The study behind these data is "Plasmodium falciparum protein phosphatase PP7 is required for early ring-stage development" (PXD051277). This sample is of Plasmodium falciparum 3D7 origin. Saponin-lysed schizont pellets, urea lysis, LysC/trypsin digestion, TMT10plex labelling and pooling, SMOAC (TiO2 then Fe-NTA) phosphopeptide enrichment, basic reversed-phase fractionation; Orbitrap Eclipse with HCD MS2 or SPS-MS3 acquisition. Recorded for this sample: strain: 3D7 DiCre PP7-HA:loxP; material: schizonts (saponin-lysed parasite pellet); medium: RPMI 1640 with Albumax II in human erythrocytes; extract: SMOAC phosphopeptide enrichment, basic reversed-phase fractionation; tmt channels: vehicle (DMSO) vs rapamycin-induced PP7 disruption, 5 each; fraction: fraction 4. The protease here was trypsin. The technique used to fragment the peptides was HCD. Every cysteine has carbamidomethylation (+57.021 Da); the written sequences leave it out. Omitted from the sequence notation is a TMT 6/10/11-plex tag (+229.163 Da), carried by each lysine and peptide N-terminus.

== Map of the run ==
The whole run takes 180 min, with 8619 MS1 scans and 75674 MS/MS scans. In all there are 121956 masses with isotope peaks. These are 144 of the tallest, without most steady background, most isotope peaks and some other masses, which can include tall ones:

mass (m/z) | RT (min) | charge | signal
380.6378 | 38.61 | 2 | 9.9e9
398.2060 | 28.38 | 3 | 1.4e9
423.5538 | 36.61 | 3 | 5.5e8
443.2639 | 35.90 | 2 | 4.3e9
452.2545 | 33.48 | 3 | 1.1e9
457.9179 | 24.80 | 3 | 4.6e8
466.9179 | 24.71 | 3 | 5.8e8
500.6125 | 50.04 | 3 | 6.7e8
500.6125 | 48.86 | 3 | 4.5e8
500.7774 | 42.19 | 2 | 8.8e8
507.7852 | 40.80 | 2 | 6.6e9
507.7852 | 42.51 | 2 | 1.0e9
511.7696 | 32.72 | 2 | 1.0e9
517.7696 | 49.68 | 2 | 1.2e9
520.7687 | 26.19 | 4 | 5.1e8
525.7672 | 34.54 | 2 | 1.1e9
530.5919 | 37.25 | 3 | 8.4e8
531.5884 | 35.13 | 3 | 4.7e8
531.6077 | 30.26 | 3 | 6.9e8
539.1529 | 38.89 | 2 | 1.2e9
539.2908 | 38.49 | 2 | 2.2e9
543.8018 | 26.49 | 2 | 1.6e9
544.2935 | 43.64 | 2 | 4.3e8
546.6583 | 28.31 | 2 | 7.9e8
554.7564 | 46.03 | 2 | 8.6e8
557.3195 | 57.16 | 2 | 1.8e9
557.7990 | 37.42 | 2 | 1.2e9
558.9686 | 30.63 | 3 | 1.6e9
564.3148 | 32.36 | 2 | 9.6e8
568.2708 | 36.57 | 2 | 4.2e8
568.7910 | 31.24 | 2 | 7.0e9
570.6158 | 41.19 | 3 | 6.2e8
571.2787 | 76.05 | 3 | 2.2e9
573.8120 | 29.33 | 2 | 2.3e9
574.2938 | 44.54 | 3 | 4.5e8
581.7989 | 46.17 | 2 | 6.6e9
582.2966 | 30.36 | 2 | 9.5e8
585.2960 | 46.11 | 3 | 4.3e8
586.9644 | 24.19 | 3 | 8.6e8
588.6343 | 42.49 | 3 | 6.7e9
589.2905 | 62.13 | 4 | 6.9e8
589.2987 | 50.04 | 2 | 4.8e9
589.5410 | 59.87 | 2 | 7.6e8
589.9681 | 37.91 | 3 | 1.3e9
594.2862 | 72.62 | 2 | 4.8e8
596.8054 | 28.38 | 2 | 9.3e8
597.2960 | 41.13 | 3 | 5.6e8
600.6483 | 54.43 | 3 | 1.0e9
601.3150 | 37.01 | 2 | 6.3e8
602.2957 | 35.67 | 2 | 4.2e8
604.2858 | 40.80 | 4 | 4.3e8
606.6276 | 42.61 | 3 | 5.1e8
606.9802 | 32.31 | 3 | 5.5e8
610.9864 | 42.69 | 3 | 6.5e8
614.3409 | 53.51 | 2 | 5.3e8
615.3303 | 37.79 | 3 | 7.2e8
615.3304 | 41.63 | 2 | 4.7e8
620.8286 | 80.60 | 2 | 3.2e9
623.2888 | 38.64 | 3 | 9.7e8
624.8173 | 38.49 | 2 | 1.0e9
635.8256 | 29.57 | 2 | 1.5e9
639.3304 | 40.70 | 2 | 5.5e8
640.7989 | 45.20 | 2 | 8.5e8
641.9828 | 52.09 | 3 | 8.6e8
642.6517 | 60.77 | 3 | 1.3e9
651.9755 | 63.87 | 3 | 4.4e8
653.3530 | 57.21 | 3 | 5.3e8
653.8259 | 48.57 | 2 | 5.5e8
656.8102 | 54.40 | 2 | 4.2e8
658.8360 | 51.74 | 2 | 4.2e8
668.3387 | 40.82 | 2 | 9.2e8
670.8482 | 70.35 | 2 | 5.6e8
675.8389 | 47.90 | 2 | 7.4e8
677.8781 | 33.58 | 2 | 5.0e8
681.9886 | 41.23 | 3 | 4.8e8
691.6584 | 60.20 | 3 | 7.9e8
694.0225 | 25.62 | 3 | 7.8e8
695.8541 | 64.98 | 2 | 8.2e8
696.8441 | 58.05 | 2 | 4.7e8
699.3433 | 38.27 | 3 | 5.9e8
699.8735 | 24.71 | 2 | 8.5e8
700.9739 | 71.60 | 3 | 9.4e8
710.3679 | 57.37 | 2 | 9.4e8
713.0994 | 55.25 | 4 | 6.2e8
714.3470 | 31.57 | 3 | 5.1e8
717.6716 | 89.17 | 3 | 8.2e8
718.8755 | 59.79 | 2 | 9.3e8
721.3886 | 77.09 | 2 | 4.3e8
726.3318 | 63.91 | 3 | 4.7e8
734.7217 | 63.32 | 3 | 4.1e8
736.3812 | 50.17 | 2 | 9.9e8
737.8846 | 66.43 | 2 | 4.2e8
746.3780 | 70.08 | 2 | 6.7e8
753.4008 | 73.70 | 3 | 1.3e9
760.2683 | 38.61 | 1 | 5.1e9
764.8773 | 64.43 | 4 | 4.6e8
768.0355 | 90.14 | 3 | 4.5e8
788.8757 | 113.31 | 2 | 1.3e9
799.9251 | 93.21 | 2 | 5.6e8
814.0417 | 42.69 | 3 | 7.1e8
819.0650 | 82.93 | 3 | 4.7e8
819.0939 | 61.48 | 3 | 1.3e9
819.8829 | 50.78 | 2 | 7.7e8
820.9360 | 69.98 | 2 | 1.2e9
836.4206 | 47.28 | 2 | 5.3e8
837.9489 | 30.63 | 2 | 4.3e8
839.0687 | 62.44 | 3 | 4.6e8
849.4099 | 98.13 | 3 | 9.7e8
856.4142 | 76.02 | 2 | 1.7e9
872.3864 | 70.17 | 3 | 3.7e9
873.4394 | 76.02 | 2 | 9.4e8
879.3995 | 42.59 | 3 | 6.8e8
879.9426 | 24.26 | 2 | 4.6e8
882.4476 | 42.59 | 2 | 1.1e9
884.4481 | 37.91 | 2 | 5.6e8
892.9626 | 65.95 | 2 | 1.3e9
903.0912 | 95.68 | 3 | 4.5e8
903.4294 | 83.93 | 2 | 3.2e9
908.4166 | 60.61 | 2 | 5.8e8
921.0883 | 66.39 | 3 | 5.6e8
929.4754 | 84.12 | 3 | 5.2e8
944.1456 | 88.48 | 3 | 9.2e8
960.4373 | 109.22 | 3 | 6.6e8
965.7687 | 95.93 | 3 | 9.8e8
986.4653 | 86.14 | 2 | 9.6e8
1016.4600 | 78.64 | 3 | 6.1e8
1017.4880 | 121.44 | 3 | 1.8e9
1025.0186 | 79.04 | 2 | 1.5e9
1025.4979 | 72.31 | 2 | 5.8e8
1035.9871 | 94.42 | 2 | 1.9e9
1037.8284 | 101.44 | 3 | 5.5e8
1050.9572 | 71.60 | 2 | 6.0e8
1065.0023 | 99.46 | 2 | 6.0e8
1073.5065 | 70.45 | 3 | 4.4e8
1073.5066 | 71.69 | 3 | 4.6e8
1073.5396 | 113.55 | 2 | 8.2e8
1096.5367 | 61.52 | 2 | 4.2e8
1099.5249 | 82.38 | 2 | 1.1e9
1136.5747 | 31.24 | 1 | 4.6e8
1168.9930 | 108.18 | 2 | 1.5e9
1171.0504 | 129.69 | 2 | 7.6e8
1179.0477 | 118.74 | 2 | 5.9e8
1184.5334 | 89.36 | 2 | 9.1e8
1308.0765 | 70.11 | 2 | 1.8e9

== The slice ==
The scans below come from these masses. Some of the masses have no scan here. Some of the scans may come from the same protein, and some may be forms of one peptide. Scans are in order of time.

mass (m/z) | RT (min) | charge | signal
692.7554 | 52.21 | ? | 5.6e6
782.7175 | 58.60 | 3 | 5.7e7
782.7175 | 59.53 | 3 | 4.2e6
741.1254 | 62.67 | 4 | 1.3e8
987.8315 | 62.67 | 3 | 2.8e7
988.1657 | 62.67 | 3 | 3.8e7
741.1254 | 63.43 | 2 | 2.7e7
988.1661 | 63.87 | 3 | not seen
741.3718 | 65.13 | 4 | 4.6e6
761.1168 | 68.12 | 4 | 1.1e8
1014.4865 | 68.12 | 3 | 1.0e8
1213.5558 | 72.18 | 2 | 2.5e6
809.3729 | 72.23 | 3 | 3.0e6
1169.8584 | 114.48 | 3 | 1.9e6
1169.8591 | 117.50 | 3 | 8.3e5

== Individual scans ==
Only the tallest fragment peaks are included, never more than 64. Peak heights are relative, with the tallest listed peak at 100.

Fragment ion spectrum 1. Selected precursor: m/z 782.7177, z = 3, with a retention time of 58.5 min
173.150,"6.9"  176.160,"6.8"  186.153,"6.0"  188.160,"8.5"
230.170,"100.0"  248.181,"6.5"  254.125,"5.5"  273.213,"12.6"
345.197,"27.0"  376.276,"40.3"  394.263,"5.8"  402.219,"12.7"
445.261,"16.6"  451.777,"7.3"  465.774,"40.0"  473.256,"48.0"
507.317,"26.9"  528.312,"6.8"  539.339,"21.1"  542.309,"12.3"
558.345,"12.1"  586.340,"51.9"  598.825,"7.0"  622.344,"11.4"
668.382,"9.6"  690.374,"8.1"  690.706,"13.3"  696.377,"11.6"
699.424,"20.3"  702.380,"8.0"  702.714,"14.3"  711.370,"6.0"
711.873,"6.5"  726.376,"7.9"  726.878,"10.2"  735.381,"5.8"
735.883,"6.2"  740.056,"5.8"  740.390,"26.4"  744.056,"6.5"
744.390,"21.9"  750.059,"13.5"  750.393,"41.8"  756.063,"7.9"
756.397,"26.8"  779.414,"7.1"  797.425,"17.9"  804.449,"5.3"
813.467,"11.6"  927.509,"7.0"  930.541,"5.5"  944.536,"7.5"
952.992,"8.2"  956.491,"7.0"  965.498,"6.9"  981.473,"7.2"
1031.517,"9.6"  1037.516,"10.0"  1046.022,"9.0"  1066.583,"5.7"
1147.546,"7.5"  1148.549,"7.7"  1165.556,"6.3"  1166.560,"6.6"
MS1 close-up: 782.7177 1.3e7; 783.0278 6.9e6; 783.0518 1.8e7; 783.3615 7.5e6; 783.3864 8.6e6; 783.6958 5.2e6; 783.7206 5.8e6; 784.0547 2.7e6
Ranked matches:
* DGAIINNRPSS[Phospho]DEEYK | moderate
* DGAIINNRPS[Phospho]SDEEYK | very low
Same sequence; the site is what is uncertain.
Source protein: Niemann-Pick type C1-related protein (NCR1, Q8I266)
Annotation (first sequence):
tag ion	230.170
b1	345.197
y1	376.276
b2	402.219
a3	445.261
b3	473.256
y2	539.339
b8(2+)	542.309
a4	558.345
b4	586.340
y3	668.382
b5	699.424
b12-H3PO4(2+)	726.376
b12-H3PO4(2+) 13C	726.878
p-H3PO4(3+)	750.059
y4-H2O	779.414
y4	797.425
b6	813.467
b7	927.509
y6-H3PO4	981.473
b8-NH3	1066.583
y8-H3PO4	1165.556
y8-H3PO4 13C	1166.560

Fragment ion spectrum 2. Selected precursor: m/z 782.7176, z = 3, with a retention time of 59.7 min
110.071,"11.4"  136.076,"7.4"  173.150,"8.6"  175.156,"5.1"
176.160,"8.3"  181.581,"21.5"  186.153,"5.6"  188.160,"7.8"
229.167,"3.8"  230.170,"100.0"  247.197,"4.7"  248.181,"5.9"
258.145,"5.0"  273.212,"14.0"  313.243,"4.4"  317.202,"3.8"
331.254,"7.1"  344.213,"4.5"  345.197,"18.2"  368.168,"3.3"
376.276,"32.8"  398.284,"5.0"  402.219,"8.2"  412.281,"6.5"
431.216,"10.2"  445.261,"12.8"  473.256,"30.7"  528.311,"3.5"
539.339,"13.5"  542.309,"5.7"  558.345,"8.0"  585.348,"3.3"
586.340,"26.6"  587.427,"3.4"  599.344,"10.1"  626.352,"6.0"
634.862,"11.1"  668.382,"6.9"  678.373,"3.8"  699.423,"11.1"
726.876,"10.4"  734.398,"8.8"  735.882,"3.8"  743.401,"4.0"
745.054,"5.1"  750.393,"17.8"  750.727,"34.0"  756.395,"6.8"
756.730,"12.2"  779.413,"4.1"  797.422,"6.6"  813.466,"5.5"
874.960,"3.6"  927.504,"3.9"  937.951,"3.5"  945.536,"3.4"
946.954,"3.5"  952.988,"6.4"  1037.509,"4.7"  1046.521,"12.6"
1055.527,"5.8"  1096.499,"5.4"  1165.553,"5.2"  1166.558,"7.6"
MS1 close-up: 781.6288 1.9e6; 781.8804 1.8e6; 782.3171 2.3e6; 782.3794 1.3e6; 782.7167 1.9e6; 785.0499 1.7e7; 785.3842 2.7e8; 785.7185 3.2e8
Ranked matches:
* DGAIINNRPSS[Phospho]DEEYK | low
* DGAIINNRPS[Phospho]SDEEYK | low
Same sequence; the site is what is uncertain.
Source protein: Niemann-Pick type C1-related protein (NCR1, Q8I266)
Annotation (first sequence):
imm. Y	136.076
tag ion	230.170
a1	317.202
b1	345.197
y1	376.276
b2	402.219
a3	445.261
b3	473.256
y2	539.339
b8(2+)	542.309
a4	558.345
b4	586.340
y3	668.382
b5	699.423
y4-H2O	779.413
y4	797.422
b6	813.466
b7	927.504
y8-H3PO4	1165.553

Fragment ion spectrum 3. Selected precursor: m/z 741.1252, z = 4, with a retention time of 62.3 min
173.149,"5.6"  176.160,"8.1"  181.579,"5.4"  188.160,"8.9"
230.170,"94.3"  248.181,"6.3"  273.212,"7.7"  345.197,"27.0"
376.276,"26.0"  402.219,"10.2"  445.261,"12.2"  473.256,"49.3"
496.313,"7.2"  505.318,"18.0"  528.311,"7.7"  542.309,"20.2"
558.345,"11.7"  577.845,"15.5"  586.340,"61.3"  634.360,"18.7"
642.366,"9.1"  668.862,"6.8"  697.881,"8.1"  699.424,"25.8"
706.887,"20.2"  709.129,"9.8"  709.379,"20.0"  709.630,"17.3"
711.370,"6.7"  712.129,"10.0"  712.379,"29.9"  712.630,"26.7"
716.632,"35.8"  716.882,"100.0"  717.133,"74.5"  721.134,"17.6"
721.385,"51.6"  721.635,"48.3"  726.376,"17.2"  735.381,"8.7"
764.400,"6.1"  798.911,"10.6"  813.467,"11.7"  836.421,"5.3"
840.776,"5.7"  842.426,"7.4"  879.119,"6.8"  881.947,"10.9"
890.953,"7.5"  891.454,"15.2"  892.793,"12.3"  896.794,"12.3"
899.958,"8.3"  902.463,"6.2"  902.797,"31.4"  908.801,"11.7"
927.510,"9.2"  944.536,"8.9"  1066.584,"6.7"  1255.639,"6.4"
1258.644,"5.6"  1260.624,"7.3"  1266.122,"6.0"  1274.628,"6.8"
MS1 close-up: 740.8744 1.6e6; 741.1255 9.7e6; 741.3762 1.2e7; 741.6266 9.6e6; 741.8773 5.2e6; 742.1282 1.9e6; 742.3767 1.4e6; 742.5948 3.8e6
Ranked matches:
* DGAIINNRPSS[Phospho]DEEYKEEK | high
* DGAIINNRPS[Phospho]SDEEYKEEK | very low
Same sequence; the site is what is uncertain.
Source protein: Niemann-Pick type C1-related protein (NCR1, Q8I266)
Annotation (first sequence):
tag ion	230.170
b1	345.197
y1	376.276
b2	402.219
a3	445.261
b3	473.256
y4(2+)	496.313
y2	505.318
b8(2+)	542.309
a4	558.345
y5(2+)	577.845
b4	586.340
y3	634.360
y6(2+)	642.366
b11-H3PO4(2+)	668.862
y7-H2O(2+)	697.881
b5	699.424
y7(2+)	706.887
p-H3PO4(4+)	716.632
p-H3PO4(4+) 13C	716.882
p-H3PO4(4+) 13C2	717.133
b12-H3PO4(2+)	726.376
y8(2+)	764.400
y9-H3PO4(2+)	798.911
b6	813.467
y10-H3PO4(2+)	842.426
y11-H3PO4(2+)	890.953
y11-H3PO4(2+) 13C	891.454
b7	927.510
b8-NH3	1066.584

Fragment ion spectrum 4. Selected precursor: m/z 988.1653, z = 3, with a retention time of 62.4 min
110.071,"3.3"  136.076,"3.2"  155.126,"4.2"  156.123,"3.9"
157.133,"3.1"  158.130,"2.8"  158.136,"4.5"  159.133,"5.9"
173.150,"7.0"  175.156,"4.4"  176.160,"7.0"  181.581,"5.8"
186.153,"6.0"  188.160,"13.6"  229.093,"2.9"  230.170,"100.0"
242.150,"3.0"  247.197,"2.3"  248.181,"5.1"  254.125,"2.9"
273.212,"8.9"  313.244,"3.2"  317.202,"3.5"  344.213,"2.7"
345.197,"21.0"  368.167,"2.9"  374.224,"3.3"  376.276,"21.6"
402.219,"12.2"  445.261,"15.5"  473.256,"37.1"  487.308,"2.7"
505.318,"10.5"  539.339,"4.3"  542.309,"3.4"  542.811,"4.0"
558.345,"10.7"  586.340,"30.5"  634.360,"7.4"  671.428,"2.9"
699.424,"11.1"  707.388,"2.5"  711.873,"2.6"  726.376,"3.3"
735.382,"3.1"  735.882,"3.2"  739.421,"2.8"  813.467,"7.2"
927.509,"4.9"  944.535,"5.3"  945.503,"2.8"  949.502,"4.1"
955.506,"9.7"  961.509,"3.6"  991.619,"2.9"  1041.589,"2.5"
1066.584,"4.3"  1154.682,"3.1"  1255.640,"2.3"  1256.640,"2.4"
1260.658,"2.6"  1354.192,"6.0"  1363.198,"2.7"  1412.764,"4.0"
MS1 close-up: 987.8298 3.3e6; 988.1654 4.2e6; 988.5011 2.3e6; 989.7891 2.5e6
Ranked matches:
* DGAIINNRPSS[Phospho]DEEYKEEK via the M+1 peak | low
* DGAIINNRPS[Phospho]SDEEYKEEK via the M+1 peak | low
Same sequence; the site is what is uncertain.
Source protein: Niemann-Pick type C1-related protein (NCR1, Q8I266)
Annotation (first sequence):
imm. Y	136.076
internal NN	229.093
tag ion	230.170
internal GAI	242.150
a1	317.202
b1	345.197
a2	374.224
y1	376.276
b2	402.219
a3	445.261
b3	473.256
y2-H2O	487.308
y2	505.318
b8(2+)	542.309
b8(2+) 13C	542.811
a4	558.345
b4	586.340
y3	634.360
a5	671.428
b5	699.424
b12-H3PO4(2+)	726.376
b6	813.467
b7	927.509
y4	991.619
b8-NH3	1066.584
y5	1154.682
y7	1412.764

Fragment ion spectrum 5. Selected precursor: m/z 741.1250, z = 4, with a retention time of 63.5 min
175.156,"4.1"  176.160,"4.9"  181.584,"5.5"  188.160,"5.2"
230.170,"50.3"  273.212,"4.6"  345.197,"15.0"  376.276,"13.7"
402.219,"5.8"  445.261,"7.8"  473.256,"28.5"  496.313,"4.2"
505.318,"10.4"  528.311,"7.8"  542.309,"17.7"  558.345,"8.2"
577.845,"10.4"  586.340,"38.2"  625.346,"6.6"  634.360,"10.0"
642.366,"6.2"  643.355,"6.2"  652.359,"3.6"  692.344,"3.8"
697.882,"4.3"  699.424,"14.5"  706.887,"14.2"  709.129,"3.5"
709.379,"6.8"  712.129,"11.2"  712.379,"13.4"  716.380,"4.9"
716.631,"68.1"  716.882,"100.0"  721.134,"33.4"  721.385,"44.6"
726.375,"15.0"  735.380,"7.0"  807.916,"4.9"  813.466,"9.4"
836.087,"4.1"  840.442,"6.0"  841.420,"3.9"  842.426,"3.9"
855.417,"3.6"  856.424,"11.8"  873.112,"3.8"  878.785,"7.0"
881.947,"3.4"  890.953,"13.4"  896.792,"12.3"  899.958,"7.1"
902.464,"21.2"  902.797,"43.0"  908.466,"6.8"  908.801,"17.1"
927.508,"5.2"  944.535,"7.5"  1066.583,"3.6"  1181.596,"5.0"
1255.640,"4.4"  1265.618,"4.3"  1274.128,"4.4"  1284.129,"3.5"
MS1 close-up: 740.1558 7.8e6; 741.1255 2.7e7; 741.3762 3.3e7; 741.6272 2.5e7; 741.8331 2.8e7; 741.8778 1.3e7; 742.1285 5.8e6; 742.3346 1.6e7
The same precursor as scan 3. A modification may sit on another residue here, which would move the fragments between the two sites. The peaks in common include that scan's b8(2+), y1, y2, y3, y4(2+), y5(2+), y6(2+) and y7(2+).
Ranked matches:
* DGAIINNRPS[Phospho]SDEEYKEEK | very high
Source protein: Niemann-Pick type C1-related protein (NCR1, Q8I266)
Annotation:
tag ion	230.170
b1	345.197
y1	376.276
b2	402.219
a3	445.261
b3	473.256
y4(2+)	496.313
y2	505.318
b8(2+)	542.309
a4	558.345
y5(2+)	577.845
b4	586.340
b10-H3PO4(2+)	625.346
y3	634.360
y6(2+)	642.366
y7-H2O(2+)	697.882
b5	699.424
y7(2+)	706.887
p-H3PO4(4+)	716.631
p-H3PO4(4+) 13C	716.882
b12-H3PO4(2+)	726.375
y9(2+)	807.916
b6	813.466
y10-H3PO4(2+)	842.426
b14-H3PO4(2+)	855.417
y11-H3PO4(2+)	890.953
b7	927.508
b8-NH3	1066.583

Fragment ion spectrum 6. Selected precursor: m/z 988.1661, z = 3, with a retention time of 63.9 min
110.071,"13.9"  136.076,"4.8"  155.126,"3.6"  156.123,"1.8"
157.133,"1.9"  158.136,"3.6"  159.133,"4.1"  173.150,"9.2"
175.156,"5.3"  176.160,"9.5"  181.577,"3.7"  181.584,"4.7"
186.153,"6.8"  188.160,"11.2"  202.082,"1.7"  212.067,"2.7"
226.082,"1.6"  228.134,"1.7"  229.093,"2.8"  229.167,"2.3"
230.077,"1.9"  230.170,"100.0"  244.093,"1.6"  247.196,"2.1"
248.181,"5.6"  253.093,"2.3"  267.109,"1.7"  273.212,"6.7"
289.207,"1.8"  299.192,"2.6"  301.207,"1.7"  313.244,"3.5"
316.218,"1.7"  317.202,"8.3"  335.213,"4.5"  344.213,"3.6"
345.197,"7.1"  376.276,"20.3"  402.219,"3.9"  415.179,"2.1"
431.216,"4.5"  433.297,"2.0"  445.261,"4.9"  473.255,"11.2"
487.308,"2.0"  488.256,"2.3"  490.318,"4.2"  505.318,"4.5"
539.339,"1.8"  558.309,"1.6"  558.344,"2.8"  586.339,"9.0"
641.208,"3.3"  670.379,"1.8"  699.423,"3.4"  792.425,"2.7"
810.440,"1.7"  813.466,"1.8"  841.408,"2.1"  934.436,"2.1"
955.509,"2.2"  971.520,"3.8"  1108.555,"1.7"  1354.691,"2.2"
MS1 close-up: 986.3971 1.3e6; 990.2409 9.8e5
Ranked matches:
* DGAIINNRPSS[Phospho]DEEYKEEK via the M+1 peak | very low
* DGAIINNRPS[Phospho]SDEEYKEEK via the M+1 peak | very low
* DGAIINNRPSSDEEY[Phospho]KEEK via the M+1 peak | very low
Same sequence; the site is what is uncertain.
Source protein: Niemann-Pick type C1-related protein (NCR1, Q8I266)
Annotation (first sequence):
imm. Y	136.076
tag ion	230.170
a1	317.202
b1	345.197
y1	376.276
b2	402.219
a3	445.261
b3	473.255
y2-H2O	487.308
y2	505.318
a4	558.344
b4	586.339
b5	699.423
b6	813.466

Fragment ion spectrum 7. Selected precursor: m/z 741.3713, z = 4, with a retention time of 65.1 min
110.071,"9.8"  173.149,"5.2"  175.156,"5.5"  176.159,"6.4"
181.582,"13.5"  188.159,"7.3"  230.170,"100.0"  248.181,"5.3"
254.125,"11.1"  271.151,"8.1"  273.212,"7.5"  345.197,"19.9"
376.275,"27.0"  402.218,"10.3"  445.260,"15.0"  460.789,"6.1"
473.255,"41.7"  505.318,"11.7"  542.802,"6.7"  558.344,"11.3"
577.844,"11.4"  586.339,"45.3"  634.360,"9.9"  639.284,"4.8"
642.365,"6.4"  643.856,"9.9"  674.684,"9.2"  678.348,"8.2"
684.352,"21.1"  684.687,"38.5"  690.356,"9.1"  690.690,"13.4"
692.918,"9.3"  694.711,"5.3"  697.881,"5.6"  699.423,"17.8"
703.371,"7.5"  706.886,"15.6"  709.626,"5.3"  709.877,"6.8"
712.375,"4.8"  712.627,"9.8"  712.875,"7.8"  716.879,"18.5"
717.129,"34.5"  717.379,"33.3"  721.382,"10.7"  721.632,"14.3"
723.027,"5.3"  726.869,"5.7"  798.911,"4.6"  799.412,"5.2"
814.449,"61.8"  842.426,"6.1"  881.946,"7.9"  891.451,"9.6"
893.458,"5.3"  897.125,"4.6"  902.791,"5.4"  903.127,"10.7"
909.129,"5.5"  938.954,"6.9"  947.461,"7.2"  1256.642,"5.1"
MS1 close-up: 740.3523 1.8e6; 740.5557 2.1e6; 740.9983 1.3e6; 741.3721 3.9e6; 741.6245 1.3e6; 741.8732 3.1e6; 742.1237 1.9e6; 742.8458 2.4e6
Against scan 3, the neutral mass is about 0.98 Da heavier. The peaks in common include that scan's b4, b5, y1, y2, y3, y5(2+), y6(2+) and y7(2+). Shifted by that mass, divided by the ion's charge: that scan's b6 to 814.449, b8(2+) to 542.802.
Ranked matches:
* DGAIIN[Deamidated]NRPS[Phospho]SDEEYKEEK | high
Source protein: Niemann-Pick type C1-related protein (NCR1, Q8I266)
Annotation:
tag ion	230.170
b1	345.197
y1	376.275
b2	402.218
a3	445.260
b3	473.255
y2	505.318
b8(2+)	542.802
a4	558.344
y5(2+)	577.844
b4	586.339
y3	634.360
y6(2+)	642.365
y7-H2O(2+)	697.881
b5	699.423
y7(2+)	706.886
p-H3PO4(4+)	716.879
p-H3PO4(4+) 13C	717.129
p-H3PO4(4+) 13C2	717.379
b12-H3PO4(2+)	726.869
y9-H2O(2+)	798.911
y9-H2O(2+) 13C	799.412
b6	814.449
y10-H3PO4(2+)	842.426

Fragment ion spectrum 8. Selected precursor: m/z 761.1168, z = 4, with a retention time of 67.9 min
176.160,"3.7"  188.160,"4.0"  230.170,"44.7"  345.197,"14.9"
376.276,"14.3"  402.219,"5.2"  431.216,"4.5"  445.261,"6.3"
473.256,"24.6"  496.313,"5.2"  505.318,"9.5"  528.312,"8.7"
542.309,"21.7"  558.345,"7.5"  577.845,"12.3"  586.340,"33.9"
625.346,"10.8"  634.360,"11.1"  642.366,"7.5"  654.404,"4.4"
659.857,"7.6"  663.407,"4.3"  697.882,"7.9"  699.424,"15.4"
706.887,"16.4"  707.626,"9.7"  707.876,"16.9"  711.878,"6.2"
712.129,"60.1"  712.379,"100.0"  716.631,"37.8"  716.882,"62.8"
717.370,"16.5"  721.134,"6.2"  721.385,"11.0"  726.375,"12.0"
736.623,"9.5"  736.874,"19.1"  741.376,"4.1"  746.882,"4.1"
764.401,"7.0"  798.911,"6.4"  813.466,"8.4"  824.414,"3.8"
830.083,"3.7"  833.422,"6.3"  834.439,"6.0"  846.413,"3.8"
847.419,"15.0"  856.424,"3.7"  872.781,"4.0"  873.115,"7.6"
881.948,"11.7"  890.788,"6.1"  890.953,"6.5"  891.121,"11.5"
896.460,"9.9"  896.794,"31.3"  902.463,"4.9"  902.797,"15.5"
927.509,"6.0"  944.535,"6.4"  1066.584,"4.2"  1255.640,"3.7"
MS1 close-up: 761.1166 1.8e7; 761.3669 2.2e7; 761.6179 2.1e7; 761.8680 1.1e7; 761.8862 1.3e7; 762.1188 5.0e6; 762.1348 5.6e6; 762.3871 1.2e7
Compared with scan 3, the neutral mass is about 79.97 Da heavier. Shared peaks include scan 3's y1, y2, y3, y4(2+), y5(2+), y6(2+), y7(2+) and y8(2+).
Ranked matches:
* DGAIINNRPS[Phospho]S[Phospho]DEEYKEEK | very high
Source protein: Niemann-Pick type C1-related protein (NCR1, Q8I266)
Annotation:
tag ion	230.170
b1	345.197
y1	376.276
b2	402.219
a3	445.261
b3	473.256
y4(2+)	496.313
y2	505.318
b8(2+)	542.309
a4	558.345
y5(2+)	577.845
b4	586.340
b10-H3PO4(2+)	625.346
y3	634.360
y6(2+)	642.366
y7-H2O(2+)	697.882
b5	699.424
y7(2+)	706.887
p-H3PO4(4+)	736.623
p-H3PO4(4+) 13C	736.874
y8(2+)	764.401
y9-H3PO4(2+)	798.911
b6	813.466
b7	927.509
b8-NH3	1066.584

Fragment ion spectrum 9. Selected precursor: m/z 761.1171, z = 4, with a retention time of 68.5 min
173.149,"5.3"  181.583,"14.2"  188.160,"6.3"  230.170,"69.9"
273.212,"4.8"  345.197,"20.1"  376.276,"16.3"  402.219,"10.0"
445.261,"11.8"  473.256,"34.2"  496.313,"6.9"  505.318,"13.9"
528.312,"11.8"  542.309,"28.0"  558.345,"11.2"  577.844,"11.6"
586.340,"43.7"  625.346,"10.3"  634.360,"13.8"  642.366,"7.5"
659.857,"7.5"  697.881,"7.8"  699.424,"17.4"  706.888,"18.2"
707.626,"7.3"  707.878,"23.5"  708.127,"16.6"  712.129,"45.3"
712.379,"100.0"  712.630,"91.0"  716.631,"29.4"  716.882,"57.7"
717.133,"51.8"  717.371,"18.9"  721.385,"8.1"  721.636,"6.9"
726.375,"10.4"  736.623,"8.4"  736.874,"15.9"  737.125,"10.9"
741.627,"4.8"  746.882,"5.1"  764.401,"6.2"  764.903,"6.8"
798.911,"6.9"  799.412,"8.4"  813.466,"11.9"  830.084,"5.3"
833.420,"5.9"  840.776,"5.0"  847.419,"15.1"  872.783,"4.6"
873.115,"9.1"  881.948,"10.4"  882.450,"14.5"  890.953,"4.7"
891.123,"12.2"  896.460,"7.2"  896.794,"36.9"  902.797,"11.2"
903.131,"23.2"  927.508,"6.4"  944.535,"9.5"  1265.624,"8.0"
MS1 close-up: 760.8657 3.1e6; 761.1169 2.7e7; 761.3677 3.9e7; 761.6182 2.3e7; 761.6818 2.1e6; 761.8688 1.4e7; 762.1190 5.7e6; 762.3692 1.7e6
Same precursor as scan 8. Recurring here: that scan's y1, y2, y3, y4(2+), y5(2+), y6(2+), y7(2+) and y8(2+).
Ranked matches:
* DGAIINNRPS[Phospho]S[Phospho]DEEYKEEK | very high
Source protein: Niemann-Pick type C1-related protein (NCR1, Q8I266)
Annotation:
tag ion	230.170
b1	345.197
y1	376.276
b2	402.219
a3	445.261
b3	473.256
y4(2+)	496.313
y2	505.318
b8(2+)	542.309
a4	558.345
y5(2+)	577.844
b4	586.340
b10-H3PO4(2+)	625.346
y3	634.360
y6(2+)	642.366
y7-H2O(2+)	697.881
b5	699.424
y7(2+)	706.888
p-H3PO4(4+)	736.623
p-H3PO4(4+) 13C	736.874
p-H3PO4(4+) 13C2	737.125
y8(2+)	764.401
y8(2+) 13C	764.903
y9-H3PO4(2+)	798.911
y9-H3PO4(2+) 13C	799.412
b6	813.466
b7	927.508

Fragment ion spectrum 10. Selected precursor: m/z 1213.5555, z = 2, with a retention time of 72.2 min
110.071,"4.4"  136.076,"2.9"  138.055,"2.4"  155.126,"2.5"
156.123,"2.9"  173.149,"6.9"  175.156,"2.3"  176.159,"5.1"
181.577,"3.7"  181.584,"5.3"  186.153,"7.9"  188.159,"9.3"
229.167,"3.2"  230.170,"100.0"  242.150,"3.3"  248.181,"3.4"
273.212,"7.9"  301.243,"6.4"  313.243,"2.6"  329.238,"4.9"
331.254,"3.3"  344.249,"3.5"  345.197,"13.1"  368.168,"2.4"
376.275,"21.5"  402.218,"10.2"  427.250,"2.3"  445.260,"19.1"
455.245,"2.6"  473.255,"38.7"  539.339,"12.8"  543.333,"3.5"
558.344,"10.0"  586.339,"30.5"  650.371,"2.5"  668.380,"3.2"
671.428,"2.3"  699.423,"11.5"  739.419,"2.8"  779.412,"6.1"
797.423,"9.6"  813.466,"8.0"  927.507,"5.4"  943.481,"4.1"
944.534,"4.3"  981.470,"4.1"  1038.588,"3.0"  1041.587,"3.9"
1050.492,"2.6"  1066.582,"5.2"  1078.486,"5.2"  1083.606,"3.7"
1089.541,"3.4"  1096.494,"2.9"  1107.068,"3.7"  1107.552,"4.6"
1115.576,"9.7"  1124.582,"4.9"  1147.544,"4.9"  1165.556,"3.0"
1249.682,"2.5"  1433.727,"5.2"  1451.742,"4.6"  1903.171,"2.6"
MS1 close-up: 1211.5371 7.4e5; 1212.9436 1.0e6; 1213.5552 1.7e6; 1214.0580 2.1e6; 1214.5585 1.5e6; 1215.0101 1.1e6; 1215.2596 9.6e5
Against scan 5, the neutral mass is about 535.37 Da lighter. Shared peaks include that scan's b1, b2, b3, b4, b5, b6, b7 and y1.
Ranked matches:
* DGAIINNRPS[Phospho]S[Phospho]DEEYK | very high
Source protein: Niemann-Pick type C1-related protein (NCR1, Q8I266)
Annotation:
imm. Y	136.076
tag ion	230.170
internal GAI	242.150
b1	345.197
y1	376.275
b2	402.218
a3	445.260
b3-H2O	455.245
b3	473.255
y2	539.339
a4	558.344
b4	586.339
y3-H2O	650.371
y3	668.380
a5	671.428
b5	699.423
y4-H2O	779.412
y4	797.423
b6	813.466
b7	927.507
y6-H3PO4	981.470
b8-NH3	1066.582
b8	1083.606
b10-H3PO4	1249.682

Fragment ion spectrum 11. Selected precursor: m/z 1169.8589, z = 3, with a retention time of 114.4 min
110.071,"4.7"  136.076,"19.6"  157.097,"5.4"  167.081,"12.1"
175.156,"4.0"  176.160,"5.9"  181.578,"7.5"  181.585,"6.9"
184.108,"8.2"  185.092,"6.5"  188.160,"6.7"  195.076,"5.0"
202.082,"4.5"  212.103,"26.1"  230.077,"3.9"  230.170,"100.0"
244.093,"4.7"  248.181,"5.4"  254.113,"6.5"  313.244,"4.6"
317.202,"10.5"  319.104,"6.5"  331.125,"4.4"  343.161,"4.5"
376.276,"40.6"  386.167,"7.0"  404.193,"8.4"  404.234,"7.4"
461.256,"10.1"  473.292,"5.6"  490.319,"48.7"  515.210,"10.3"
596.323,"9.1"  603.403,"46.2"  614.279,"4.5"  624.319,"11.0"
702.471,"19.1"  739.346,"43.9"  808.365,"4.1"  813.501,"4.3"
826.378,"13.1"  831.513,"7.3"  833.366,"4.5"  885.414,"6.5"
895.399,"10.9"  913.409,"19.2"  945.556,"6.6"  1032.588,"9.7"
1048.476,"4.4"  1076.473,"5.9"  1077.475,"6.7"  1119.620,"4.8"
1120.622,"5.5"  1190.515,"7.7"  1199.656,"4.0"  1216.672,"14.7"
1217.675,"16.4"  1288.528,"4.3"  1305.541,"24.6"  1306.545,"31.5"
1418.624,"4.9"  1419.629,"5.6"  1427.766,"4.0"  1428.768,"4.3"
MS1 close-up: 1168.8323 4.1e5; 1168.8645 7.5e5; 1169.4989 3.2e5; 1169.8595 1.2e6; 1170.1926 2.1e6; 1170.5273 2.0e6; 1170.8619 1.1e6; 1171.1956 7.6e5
Ranked matches:
* SSGYDSSYNDLQSS[Phospho]S[Phospho]LPNPSSNEVLNK | moderate
* SSGYDSSYNDLQS[Phospho]S[Phospho]SLPNPSSNEVLNK | very low
* SSGYDSSYNDLQS[Phospho]SS[Phospho]LPNPSSNEVLNK | very low
Same sequence; the site is what is uncertain.
Source protein: Niemann-Pick type C1-related protein (NCR1, Q8I266)
Annotation (first sequence):
imm. Y	136.076
internal PS-CO	157.097
internal PS-H2O	167.081
internal PN-CO	184.108
internal PS	185.092
internal SN	202.082
internal PN	212.103
internal ND	230.077
tag ion	230.170
internal NE	244.093
b1	317.202
internal SNE	331.125
internal NDL	343.161
y1	376.276
internal NPSS	386.167
b2	404.234
b3	461.256
y2-NH3	473.292
y2	490.319
internal PSSNE	515.210
a4	596.323
y3	603.403
internal PSSNEV	614.279
b4	624.319
y4	702.471
b5	739.346
b6-H2O	808.365
y5-H2O	813.501
b6	826.378
y5	831.513
a7	885.414
b7-H2O	895.399
b7	913.409
y6	945.556
y7	1032.588
a8	1048.476
b8	1076.473
b8 13C	1077.475
y8	1119.620
y8 13C	1120.622
b9	1190.515
y9-NH3	1199.656
y9	1216.672
y9 13C	1217.675
b10-NH3	1288.528
b10	1305.541
b10 13C	1306.545
b11	1418.624
b11 13C	1419.629
y11	1427.766
y11 13C	1428.768

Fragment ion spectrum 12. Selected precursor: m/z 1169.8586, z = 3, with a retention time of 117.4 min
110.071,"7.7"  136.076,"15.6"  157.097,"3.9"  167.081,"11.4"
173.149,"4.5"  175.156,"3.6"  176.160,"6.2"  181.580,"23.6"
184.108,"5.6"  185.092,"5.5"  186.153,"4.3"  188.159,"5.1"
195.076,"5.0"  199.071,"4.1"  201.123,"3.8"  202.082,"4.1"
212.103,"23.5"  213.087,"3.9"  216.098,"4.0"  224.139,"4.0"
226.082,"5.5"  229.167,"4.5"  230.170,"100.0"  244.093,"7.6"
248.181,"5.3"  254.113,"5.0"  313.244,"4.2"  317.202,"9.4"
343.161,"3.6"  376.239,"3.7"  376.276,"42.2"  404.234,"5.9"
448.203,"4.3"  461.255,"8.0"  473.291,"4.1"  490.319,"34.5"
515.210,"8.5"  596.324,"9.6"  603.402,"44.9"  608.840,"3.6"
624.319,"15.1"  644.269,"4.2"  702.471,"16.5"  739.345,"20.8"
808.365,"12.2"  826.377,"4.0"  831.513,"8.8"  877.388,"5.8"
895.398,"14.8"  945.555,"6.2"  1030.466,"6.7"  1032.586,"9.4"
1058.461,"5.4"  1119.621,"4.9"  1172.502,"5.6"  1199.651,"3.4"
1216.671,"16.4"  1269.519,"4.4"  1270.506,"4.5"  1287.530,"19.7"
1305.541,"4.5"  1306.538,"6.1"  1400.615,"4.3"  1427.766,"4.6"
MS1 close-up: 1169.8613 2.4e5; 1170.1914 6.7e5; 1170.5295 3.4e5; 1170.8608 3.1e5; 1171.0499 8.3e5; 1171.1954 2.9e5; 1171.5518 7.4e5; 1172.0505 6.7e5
Ranked matches:
* SSGYDSS[Phospho]YNDLQS[Phospho]SSLPNPSSNEVLNK | moderate
* SSGYDSS[Phospho]YNDLQSSS[Phospho]LPNPSSNEVLNK | very low
* SSGYDS[Phospho]SYNDLQS[Phospho]SSLPNPSSNEVLNK | very low
* SSGYDS[Phospho]SYNDLQSSS[Phospho]LPNPSSNEVLNK | very low
Same sequence; the site is what is uncertain.
Source protein: Niemann-Pick type C1-related protein (NCR1, Q8I266)
Annotation (first sequence):
imm. Y	136.076
internal PS-CO	157.097
internal PS-H2O	167.081
internal PN-CO	184.108
internal PS	185.092
internal SL	201.123
internal SN	202.082
internal PN	212.103
internal NE-CO	216.098
internal NE-H2O	226.082
tag ion	230.170
internal NE	244.093
b1	317.202
internal NDL	343.161
a2	376.239
y1	376.276
b2	404.234
b3	461.255
y2-NH3	473.291
y2	490.319
internal PSSNE	515.210
a4	596.324
y3	603.402
y9(2+)	608.840
b4	624.319
y4	702.471
b5	739.345
b6-H2O	808.365
b6	826.377
y5	831.513
b7-H3PO4	895.398
y6	945.555
y7	1032.586
b8-H3PO4	1058.461
y8	1119.621
b9-H3PO4	1172.502
y9-NH3	1199.651
y9	1216.671
b10-H3PO4	1287.530
b11-H3PO4	1400.615
y11	1427.766

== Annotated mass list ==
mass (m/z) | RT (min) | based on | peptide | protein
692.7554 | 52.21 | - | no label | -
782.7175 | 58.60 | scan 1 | DGAIINNRPSS[Phospho]DEEYK (site uncertain) | NCR1
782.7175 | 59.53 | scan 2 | DGAIINNRPSS[Phospho]DEEYK (site uncertain) | NCR1
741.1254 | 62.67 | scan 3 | DGAIINNRPSS[Phospho]DEEYKEEK (site uncertain) | NCR1
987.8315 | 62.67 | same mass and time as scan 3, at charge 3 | DGAIINNRPSS[Phospho]DEEYKEEK (site uncertain) | NCR1
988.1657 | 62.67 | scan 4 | DGAIINNRPSS[Phospho]DEEYKEEK via the M+1 peak (site uncertain) | NCR1
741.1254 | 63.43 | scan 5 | DGAIINNRPS[Phospho]SDEEYKEEK | NCR1
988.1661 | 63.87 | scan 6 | DGAIINNRPSS[Phospho]DEEYKEEK via the M+1 peak (site uncertain) | NCR1
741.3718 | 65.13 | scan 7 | DGAIIN[Deamidated]NRPS[Phospho]SDEEYKEEK | NCR1
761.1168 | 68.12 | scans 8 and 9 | DGAIINNRPS[Phospho]S[Phospho]DEEYKEEK | NCR1
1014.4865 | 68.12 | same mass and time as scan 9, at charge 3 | DGAIINNRPS[Phospho]S[Phospho]DEEYKEEK | NCR1
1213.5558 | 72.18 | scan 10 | DGAIINNRPS[Phospho]S[Phospho]DEEYK | NCR1
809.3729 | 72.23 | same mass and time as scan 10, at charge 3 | DGAIINNRPS[Phospho]S[Phospho]DEEYK | NCR1
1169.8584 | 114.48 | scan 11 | SSGYDSSYNDLQSS[Phospho]S[Phospho]LPNPSSNEVLNK (site uncertain) | NCR1
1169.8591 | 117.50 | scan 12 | SSGYDSS[Phospho]YNDLQS[Phospho]SSLPNPSSNEVLNK (site uncertain) | NCR1

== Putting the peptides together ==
- Scans 1, 2, 3, 4, 5, 6, 7, 8, 9, 10, 11 and 12: 3 peptides of Niemann-Pick type C1-related protein (NCR1, Q8I266). These scans cover residues 868-886 and 919-945 of its 1470 residues.